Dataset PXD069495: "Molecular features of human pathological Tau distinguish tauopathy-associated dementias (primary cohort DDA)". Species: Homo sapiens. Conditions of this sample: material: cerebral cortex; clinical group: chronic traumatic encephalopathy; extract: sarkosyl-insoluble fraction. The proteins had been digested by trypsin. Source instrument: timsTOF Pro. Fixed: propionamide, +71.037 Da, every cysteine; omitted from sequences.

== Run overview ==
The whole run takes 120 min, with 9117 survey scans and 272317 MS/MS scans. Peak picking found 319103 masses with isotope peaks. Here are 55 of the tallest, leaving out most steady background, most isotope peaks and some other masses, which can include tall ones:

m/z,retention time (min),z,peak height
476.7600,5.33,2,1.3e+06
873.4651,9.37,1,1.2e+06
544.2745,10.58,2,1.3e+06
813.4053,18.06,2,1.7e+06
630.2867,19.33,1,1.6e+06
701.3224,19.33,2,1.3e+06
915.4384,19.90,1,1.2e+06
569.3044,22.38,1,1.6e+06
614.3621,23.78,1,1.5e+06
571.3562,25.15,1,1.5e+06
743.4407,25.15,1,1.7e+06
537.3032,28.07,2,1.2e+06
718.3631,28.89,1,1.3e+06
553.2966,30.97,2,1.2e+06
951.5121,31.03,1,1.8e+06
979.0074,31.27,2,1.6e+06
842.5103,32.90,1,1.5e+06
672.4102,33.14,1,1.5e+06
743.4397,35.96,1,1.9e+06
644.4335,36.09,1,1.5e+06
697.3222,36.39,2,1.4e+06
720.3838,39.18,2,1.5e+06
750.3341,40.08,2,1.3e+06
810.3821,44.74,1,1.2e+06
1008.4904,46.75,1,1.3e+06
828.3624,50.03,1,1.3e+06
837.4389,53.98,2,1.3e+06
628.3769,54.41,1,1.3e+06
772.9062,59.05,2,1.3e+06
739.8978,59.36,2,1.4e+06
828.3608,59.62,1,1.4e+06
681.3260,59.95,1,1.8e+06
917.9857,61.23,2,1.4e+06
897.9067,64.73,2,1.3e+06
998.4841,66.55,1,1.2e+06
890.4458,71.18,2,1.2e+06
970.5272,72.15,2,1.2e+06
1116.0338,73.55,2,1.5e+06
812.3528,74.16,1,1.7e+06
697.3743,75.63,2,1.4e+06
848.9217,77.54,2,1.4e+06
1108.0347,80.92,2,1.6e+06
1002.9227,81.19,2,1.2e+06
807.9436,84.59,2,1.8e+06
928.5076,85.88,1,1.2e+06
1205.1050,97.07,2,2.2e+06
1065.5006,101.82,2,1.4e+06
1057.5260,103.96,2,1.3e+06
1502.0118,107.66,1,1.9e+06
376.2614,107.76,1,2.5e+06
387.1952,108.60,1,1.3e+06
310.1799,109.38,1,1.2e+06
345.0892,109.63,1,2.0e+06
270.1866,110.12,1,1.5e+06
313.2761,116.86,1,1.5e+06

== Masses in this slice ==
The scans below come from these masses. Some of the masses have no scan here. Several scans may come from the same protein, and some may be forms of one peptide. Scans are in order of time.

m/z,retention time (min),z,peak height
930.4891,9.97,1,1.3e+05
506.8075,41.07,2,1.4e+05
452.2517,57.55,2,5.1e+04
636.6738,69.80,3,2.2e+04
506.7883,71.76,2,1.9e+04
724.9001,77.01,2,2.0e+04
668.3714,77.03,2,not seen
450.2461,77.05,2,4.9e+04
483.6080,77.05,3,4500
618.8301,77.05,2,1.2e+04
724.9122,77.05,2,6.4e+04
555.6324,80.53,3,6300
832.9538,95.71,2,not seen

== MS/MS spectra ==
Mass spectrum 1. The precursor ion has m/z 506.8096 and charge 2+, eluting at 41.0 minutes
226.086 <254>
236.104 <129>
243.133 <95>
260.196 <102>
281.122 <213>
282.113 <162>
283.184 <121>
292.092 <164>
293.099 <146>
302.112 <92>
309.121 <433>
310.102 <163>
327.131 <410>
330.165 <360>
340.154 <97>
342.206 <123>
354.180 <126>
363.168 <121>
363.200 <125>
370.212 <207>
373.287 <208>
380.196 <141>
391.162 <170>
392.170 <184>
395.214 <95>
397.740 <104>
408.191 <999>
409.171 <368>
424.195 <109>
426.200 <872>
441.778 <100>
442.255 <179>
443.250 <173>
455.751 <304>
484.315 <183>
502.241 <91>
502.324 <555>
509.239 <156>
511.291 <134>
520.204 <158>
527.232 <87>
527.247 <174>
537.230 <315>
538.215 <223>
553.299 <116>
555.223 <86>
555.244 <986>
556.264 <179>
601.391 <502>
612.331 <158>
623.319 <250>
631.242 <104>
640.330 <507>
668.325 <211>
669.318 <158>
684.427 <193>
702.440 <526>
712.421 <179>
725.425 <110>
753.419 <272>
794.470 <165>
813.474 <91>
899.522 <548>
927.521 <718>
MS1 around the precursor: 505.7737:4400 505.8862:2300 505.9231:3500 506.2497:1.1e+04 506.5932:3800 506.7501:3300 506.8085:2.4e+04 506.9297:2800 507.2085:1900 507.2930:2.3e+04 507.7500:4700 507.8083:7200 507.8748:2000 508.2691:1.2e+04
Fragment matches:
260.196,y2 +LK
373.287,y3 +I
502.324,y4 +E
601.391,y5 +V
702.440,y6 +T
899.522,y8 +S(-h2o)Q
511.291,b5
640.330,b6 +E
753.419,b7 +I
484.315,y4-18
684.427,y6-18
813.474,y7-17
725.425,a7
330.165,internal TVE
342.206,internal VEI
443.250,internal TVEI
Peptide matches:
1. IS(-h2o)QTVEILK (confidence 85%)
2. another sequence or form (confidence 15%)
Source protein: Septin-5 (SEPTIN5, Q99719)

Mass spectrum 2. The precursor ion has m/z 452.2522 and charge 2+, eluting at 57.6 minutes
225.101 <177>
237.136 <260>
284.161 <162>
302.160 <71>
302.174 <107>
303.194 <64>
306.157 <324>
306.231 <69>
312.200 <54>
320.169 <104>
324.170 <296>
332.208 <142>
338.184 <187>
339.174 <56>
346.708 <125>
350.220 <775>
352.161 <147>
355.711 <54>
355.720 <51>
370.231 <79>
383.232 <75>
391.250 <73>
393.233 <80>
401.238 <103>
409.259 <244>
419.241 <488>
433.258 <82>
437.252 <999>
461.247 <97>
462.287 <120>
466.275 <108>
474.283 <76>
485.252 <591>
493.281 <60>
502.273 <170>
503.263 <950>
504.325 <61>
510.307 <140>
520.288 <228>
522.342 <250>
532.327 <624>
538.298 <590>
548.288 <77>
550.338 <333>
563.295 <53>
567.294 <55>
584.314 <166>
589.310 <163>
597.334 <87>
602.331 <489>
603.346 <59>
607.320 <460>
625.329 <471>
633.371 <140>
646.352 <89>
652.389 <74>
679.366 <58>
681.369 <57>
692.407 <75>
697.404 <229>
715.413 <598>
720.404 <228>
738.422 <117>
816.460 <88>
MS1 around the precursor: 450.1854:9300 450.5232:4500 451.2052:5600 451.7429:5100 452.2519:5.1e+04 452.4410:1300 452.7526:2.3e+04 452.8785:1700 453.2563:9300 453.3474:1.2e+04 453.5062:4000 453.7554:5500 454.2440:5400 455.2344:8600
Fragment matches:
503.263,y4
602.331,y5 +V
715.413,y6 +L
816.460,y7 +T
302.174,b3 +STL
401.238,b4 +V
538.298,b5 +H
625.329,b6 +S
738.422,b7 +L
485.252,y4-18
584.314,y5-18
697.404,y6-18
284.161,b3-18
383.232,b4-18
520.288,b5-18
607.320,b6-18
720.404,b7-18
510.307,a5
597.334,a6
237.136,internal VH
338.184,internal HSL
350.220,internal LVH
437.252,internal LVHS
Peptide matches:
1. STLVHSLF (confidence 99%)
Source protein: Septin-5 (SEPTIN5, Q99719)

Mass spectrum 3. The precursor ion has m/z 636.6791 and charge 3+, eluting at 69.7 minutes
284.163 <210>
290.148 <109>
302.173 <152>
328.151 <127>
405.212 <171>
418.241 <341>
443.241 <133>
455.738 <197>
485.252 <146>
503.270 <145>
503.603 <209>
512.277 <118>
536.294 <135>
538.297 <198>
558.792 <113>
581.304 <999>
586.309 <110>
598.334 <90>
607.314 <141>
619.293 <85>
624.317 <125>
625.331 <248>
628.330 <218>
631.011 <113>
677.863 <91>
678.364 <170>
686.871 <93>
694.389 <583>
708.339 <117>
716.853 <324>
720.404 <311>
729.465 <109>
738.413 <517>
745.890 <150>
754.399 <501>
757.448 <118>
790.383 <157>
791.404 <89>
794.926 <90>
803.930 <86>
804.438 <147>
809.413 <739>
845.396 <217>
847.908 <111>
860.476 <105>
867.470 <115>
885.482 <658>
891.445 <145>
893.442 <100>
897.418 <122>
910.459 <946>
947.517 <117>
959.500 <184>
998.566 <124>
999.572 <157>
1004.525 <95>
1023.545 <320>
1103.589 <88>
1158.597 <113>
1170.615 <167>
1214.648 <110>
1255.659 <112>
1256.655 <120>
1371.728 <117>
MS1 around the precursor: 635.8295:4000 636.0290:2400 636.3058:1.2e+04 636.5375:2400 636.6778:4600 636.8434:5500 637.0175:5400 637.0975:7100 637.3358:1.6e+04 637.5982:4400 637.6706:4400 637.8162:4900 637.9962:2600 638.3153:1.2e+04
Relative to scan 2, this peptide measures about 1004.53 Da heavier. Shared peaks include scan 2's b3, b5, b6 and b7.
Fragment matches:
290.148,y2 +DR
418.241,y3 +K
581.304,y4 +Y
694.389,y5 +L
809.413,y6 +D
405.212,y6^2+
910.459,y7 +T
455.738,y7^2+
1023.545,y8 +L
512.277,y8^2+
1170.615,y9 +F
754.399,y12^2+ +HSL
803.930,y13^2+ +V
536.294,y13^3+
860.476,y14^2+ +L
302.173,b3 +STL
538.297,b5 +VH
625.331,b6 +S
738.413,b7 +L
885.482,b8 +F
443.241,b8^2+
998.566,b9 +L
1214.648,b11 +TD
745.890,b13^2+ +LY
867.470,b15^2+ +KD
791.404,y6-18
893.442,y7-17
503.270,y8-18^2+
794.926,y13-18^2+
284.163,b3-18
607.314,b6-18
720.404,b7-18
631.011,prec-17^3+
485.252,internal HSLF
804.438,y13^2+ isotope
Peptide matches:
1. STLVHSLFLTDLYKDR (confidence 99%)
Source protein: Septin-5 (SEPTIN5, Q99719)

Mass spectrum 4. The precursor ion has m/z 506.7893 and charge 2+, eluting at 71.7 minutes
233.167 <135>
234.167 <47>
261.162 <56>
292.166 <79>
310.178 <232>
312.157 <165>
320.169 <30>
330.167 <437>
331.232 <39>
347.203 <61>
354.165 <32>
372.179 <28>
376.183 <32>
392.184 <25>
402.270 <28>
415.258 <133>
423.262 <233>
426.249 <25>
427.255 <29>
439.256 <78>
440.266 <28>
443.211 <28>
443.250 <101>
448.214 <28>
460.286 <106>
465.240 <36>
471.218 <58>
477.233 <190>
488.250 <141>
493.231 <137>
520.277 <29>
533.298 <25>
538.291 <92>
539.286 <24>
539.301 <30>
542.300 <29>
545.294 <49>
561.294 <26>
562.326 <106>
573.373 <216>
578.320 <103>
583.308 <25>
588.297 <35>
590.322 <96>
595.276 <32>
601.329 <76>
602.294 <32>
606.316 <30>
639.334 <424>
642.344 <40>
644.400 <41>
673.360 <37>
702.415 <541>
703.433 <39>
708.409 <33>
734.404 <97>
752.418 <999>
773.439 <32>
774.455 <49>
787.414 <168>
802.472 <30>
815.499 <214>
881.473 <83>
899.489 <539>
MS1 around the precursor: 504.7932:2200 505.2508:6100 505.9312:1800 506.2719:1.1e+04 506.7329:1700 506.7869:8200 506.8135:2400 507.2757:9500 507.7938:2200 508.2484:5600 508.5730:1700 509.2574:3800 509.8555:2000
Fragment matches:
310.178,y2 +YK
423.262,y3 +L
538.291,y4 +D
639.334,y5 +T
320.169,y5^2+
752.418,y6 +L
899.489,y7 +F
261.162,b2 +LF
590.322,b5 +LTD
292.166,y2-18
520.277,y4-18
734.404,y6-18
881.473,y7-18
233.167,a2
562.326,a5
312.157,internal LTD-18
330.167,internal LTD
392.184,internal DLY
443.250,internal LTDL
477.233,internal FLTD
493.231,internal TDLY
Peptide matches:
1. LFLTDLYK (confidence 99%)
Source protein: Septin-5 (SEPTIN5, Q99719)

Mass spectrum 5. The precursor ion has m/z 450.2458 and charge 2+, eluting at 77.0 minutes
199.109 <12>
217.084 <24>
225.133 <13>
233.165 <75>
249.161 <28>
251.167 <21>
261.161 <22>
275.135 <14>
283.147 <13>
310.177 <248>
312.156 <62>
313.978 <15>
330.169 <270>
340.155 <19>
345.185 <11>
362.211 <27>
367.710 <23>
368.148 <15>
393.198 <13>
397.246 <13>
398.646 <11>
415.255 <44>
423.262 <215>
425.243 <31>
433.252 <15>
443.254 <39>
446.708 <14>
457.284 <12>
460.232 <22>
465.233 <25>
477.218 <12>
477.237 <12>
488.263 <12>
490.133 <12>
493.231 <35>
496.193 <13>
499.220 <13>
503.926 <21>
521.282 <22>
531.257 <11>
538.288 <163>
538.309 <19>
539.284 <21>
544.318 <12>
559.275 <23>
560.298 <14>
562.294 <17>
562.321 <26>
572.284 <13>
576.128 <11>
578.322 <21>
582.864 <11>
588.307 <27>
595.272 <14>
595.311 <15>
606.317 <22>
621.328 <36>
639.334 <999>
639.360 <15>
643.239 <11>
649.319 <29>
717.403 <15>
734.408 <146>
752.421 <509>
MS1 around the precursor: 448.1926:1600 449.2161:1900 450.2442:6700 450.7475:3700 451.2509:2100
Relative to scan 4, this peptide measures about 113.09 Da lighter. Shared peaks include scan 4's y2, y3, y4, y5 and y6. Shifted by that mass: scan 4's b5 to 477.237 (b4 here).
Fragment matches:
310.177,y2 +YK
423.262,y3 +L
538.288,y4 +D
639.334,y5 +T
752.421,y6 +L
261.161,b2 +FL
362.211,b3 +T
477.237,b4 +D
621.328,y5-18
734.408,y6-18
367.710,y6-18^2+
233.165,a2
217.084,internal TD
312.156,internal LTD-18
330.169,internal LTD
443.254,internal LTDL
493.231,internal TDLY
Peptide matches:
1. FLTDLYK (confidence 98%)
Source protein: Septin-5 (SEPTIN5, Q99719)

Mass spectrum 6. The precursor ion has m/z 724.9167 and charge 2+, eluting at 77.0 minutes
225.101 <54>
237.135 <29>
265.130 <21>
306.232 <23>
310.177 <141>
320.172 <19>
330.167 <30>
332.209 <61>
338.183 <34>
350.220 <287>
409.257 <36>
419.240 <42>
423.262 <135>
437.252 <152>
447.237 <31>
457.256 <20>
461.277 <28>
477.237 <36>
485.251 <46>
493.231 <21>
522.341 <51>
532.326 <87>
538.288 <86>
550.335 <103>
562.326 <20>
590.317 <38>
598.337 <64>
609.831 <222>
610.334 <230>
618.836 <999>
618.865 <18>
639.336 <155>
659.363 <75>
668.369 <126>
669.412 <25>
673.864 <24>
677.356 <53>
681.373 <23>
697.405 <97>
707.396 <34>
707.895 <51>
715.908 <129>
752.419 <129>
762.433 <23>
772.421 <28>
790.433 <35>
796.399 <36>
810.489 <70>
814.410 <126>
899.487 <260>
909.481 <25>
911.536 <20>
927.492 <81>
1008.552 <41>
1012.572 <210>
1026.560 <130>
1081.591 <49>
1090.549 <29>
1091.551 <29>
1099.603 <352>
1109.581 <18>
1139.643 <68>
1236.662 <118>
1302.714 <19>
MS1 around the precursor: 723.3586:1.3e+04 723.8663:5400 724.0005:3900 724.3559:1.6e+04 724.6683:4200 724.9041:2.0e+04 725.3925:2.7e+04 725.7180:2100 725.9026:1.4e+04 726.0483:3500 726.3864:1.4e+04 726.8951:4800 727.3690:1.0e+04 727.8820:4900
Relative to scan 4, this peptide measures about 436.25 Da heavier. Shared peaks include scan 4's y2, y3, y4, y5, y6 and y7. Moved by the same mass: that scan's b2 to 697.405 (b6 here), b5 to 1026.560 (b9 here).
Fragment matches:
310.177,y2 +YK
423.262,y3 +L
538.288,y4 +D
639.336,y5 +T
752.419,y6 +L
899.487,y7 +F
1012.572,y8 +L
1099.603,y9 +S
1236.662,y10 +H
618.836,y10^2+
668.369,y11^2+ +V
350.220,b3 +LVH
437.252,b4 +S
550.335,b5 +L
697.405,b6 +F
810.489,b7 +L
911.536,b8 +T
1026.560,b9 +D
1139.643,b10 +L
1302.714,b11 +Y
1081.591,y9-18
609.831,y10-18^2+
659.363,y11-18^2+
332.209,b3-18
419.240,b4-18
532.326,b5-18
1008.552,b9-18
409.257,a4
522.341,a5
669.412,a6
715.908,prec-18^2+
225.101,internal HS
237.135,internal VH
320.172,internal HSL-18
330.167,internal LTD
338.183,internal HSL
461.277,internal SLFL
477.237,internal FLTD
485.251,internal HSLF
493.231,internal TDLY
610.334,y10-18^2+ isotope
Peptide matches:
1. LVHSLFLTDLYK (confidence 99%)
Source protein: Septin-5 (SEPTIN5, Q99719)

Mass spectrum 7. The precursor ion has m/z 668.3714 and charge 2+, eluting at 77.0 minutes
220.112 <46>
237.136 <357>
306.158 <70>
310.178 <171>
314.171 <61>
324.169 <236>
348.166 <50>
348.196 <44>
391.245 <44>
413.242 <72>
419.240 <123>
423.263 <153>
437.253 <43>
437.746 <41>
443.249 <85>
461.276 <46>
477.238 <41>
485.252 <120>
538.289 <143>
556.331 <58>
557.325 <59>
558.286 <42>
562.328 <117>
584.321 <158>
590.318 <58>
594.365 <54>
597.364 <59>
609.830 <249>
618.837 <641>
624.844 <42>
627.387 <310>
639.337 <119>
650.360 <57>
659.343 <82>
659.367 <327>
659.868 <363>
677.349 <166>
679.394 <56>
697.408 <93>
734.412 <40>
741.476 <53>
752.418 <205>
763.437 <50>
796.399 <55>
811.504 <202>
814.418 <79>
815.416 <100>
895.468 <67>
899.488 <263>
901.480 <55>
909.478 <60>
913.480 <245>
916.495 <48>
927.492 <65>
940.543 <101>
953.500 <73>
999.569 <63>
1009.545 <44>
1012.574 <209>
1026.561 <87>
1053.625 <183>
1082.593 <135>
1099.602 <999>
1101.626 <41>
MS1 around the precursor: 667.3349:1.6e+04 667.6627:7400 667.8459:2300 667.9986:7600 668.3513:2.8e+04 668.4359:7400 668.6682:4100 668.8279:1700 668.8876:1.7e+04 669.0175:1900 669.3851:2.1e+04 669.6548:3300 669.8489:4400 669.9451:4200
Compared with scan 6, the neutral mass is about 113.09 Da lighter. Recurring here: that scan's y3, y4, y5, y6, y7, y8, y9 and y10^2+. Moved by the same mass: that scan's b3 to 237.136 (b2 here), b4 to 324.169 (b3 here), b5 to 437.253 (b4 here), b6 to 584.321 (b5 here), b7 to 697.408 (b6 here).
Fragment matches:
310.178,y2 +YK
423.263,y3 +L
538.289,y4 +D
639.337,y5 +T
752.418,y6 +L
899.488,y7 +F
1012.574,y8 +L
1099.602,y9 +S
618.837,y10^2+ +H
237.136,b2 +VH
324.169,b3 +S
437.253,b4 +L
584.321,b5 +F
697.408,b6 +L
913.480,b8 +TD
1026.561,b9 +L
734.412,y6-18
1082.593,y9-17
609.830,y10-18^2+
306.158,b3-18
419.240,b4-18
679.394,b6-18
895.468,b8-18
659.367,prec-18^2+
659.868,prec-17^2+
348.196,internal SLF
443.249,internal LTDL
461.276,internal SLFL
477.238,internal FLTD
485.252,internal HSLF
Peptide matches:
1. VHSLFLTDLYK (confidence 99%)
Source protein: Septin-5 (SEPTIN5, Q99719)

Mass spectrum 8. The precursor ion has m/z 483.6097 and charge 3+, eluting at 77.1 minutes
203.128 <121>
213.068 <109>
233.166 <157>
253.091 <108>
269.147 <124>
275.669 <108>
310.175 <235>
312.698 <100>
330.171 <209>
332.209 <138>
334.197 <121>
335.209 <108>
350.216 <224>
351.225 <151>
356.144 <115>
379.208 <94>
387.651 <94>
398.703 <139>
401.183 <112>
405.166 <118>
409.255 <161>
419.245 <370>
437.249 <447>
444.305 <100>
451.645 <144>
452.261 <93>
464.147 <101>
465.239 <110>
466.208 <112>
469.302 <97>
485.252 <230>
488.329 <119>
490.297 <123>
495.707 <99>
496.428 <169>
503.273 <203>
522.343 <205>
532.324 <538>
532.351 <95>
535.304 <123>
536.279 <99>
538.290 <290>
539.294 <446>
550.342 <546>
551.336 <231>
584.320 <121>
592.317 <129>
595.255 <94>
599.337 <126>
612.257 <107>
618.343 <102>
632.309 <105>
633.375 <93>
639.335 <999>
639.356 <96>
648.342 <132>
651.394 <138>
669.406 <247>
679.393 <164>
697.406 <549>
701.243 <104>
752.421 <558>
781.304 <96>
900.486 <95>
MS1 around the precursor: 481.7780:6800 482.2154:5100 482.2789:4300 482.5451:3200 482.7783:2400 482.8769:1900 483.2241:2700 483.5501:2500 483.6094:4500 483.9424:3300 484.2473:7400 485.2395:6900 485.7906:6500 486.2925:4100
The same neutral mass as scan 6, in a different charge state and at about the same time. Shared peaks include scan 6's b3, b4, b5, b6, y2, y4, y5 and y6.
Fragment matches:
310.175,y2 +YK
538.290,y4 +DL
639.335,y5 +T
752.421,y6 +L
350.216,b3 +LVH
437.249,b4 +S
550.342,b5 +L
275.669,b5^2+
697.406,b6 +F
332.209,b3-18
419.245,b4-18
532.324,b5-18
679.393,b6-18
409.255,a4
522.343,a5
669.406,a6
485.252,internal HSLF
Peptide matches:
1. LVHSLFLTDLYK (confidence 99%)
Source protein: Septin-5 (SEPTIN5, Q99719)

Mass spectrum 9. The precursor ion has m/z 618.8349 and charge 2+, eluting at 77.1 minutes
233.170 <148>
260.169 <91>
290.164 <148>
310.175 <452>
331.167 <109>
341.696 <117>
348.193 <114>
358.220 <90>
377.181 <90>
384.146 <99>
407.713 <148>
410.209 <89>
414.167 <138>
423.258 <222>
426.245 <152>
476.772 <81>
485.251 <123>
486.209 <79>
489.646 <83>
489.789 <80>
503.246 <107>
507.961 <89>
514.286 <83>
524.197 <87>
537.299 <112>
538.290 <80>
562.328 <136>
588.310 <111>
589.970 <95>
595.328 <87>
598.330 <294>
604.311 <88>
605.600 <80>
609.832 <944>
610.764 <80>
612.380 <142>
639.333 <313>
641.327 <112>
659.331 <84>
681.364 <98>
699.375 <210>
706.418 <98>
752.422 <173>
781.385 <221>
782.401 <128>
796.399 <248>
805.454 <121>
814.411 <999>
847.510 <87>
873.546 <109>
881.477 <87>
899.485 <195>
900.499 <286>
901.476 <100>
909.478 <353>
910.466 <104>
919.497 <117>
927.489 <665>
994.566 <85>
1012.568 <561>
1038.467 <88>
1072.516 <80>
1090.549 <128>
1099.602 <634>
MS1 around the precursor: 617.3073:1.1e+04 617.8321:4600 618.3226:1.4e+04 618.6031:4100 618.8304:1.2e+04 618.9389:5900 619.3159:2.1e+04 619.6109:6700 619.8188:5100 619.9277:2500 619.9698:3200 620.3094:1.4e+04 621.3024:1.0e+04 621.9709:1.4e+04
Compared with scan 7, the neutral mass is about 99.07 Da lighter. Shared peaks include scan 7's y2, y3, y4, y5, y6, y7, y8 and y9. Shifted by that mass: scan 7's b5 to 485.251 (b4 here), b6 to 598.330 (b5 here), b8 to 814.411 (b7 here), b9 to 927.489 (b8 here).
Fragment matches:
310.175,y2 +YK
423.258,y3 +L
538.290,y4 +D
639.333,y5 +T
752.422,y6 +L
899.485,y7 +F
1012.568,y8 +L
1099.602,y9 +S
485.251,b4
598.330,b5 +L
699.375,b6 +T
814.411,b7 +D
407.713,b7^2+
927.489,b8 +L
1090.549,b9 +Y
881.477,y7-18
994.566,y8-18
681.364,b6-18
796.399,b7-18
909.478,b8-18
609.832,prec-18^2+
348.193,internal SLF
Peptide matches:
1. HSLFLTDLYK (confidence 99%)
Source protein: Septin-5 (SEPTIN5, Q99719)

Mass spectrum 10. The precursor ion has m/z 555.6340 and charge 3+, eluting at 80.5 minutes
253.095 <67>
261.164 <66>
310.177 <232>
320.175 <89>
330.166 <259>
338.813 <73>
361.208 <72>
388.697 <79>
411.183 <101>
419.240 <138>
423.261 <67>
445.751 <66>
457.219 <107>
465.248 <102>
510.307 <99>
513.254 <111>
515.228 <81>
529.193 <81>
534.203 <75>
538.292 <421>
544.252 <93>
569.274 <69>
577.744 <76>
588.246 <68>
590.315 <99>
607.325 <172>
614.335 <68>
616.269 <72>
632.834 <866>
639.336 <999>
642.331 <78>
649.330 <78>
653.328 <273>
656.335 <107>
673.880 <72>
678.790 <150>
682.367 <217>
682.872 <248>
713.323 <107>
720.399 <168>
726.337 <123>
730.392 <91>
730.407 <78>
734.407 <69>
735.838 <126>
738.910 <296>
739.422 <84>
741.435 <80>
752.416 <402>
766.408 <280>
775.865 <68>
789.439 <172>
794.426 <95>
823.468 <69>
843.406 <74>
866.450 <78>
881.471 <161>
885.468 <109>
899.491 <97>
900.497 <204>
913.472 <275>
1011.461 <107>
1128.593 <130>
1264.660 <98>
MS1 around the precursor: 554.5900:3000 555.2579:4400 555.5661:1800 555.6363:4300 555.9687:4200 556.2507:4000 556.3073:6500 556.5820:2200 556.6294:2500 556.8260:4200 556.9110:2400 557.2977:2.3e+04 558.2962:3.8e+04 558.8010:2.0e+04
Compared with scan 6, this peptide measures about 216.06 Da heavier. Shared peaks include that scan's y2, y3, y5, y6 and y7. Moved by the same mass: scan 6's b4 to 653.328 (b6 here), b5 to 766.408 (b7 here), b6 to 913.472 (b8 here).
Fragment matches:
310.177,y2 +YK
423.261,y3 +L
639.336,y5 +TD
320.175,y5^2+
752.416,y6 +L
899.491,y7 +F
1264.660,y10 +HS(fo)L
632.834,y10^2+
682.367,y11^2+ +V
738.910,y12^2+ +L
789.439,y13^2+ +T
538.292,b5
653.328,b6 +S(fo)
766.408,b7 +L
913.472,b8 +F
734.407,y6-18
881.471,y7-18
730.392,y12-17^2+
510.307,a5
253.095,internal HS(fo)
330.166,internal LTD
465.248,internal LVHS(fo)
682.872,y11^2+ isotope
Peptide matches:
1. STLVHS(fo)LFLTDLYK (confidence 85%)
2. another sequence or form (confidence 15%)
Source protein: Septin-5 (SEPTIN5, Q99719)

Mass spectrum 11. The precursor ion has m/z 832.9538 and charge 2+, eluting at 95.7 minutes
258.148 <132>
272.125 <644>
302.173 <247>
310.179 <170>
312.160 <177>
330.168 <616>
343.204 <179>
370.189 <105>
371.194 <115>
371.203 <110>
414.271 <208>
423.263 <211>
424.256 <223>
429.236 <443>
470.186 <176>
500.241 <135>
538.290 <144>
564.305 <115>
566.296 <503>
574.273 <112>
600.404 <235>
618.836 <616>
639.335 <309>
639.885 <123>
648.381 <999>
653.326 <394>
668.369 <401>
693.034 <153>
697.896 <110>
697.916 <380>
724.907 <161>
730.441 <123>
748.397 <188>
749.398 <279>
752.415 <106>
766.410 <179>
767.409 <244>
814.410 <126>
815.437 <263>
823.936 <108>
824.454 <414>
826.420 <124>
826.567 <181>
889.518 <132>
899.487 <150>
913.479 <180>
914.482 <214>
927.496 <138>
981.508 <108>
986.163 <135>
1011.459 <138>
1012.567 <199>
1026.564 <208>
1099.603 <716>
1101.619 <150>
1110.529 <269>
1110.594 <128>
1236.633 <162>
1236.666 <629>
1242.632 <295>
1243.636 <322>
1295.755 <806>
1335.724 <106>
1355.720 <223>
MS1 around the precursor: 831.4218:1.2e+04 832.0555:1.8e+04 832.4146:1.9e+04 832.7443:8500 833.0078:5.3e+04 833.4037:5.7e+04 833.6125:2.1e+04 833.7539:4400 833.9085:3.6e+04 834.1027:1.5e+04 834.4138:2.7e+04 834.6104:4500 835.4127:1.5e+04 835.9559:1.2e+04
The same neutral mass as scan 10, at another charge, but 15 min later. A modification may sit on another residue here, which would move the fragments between the two sites. Recurring here: scan 10's b6, b7, b8, y2, y3, y5, y6 and y7.
Fragment matches:
310.179,y2 +YK
423.263,y3 +L
538.290,y4 +D
639.335,y5 +T
752.415,y6 +L
899.487,y7 +F
1012.567,y8 +L
1099.603,y9 +S
1236.666,y10 +H
618.836,y10^2+
1335.724,y11 +V
668.369,y11^2+
724.907,y12^2+ +L
330.168,b3 +(fo)-STL
429.236,b4 +V
566.296,b5 +H
653.326,b6 +S
766.410,b7 +L
913.479,b8 +F
1026.564,b9 +L
564.305,b10^2+ +T
1242.632,b11 +D
1355.720,b12 +L
312.160,b3-18
748.397,b7-18
302.173,a3
823.936,prec-18^2+
1243.636,b11 isotope
Peptide matches:
1. (fo)-STLVHSLFLTDLYK (confidence 75%)
2. S(fo)TLVHSLFLTDLYK (confidence 10%)
3. another sequence or form (confidence 15%)
Same sequence; the site is what is uncertain.
Source protein: Septin-5 (SEPTIN5, Q99719)

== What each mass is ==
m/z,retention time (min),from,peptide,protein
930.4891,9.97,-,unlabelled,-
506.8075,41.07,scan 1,IS(-h2o)QTVEILK,SEPTIN5
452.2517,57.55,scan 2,STLVHSLF,SEPTIN5
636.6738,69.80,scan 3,STLVHSLFLTDLYKDR,SEPTIN5
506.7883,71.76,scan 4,LFLTDLYK,SEPTIN5
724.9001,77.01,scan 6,LVHSLFLTDLYK,SEPTIN5
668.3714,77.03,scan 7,VHSLFLTDLYK,SEPTIN5
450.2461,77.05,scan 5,FLTDLYK,SEPTIN5
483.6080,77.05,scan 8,LVHSLFLTDLYK,SEPTIN5
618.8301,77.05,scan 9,HSLFLTDLYK,SEPTIN5
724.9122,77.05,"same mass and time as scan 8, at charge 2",LVHSLFLTDLYK,SEPTIN5
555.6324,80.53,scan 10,STLVHS(fo)LFLTDLYK,SEPTIN5
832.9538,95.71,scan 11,(fo)-STLVHSLFLTDLYK (site uncertain),SEPTIN5

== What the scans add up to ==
- Scans 1, 2, 3, 4, 5, 6, 7, 8, 9, 10 and 11: 9 peptides of Septin-5 (SEPTIN5, Q99719). These scans cover residues 58-73 and 82-90 of its 369 residues.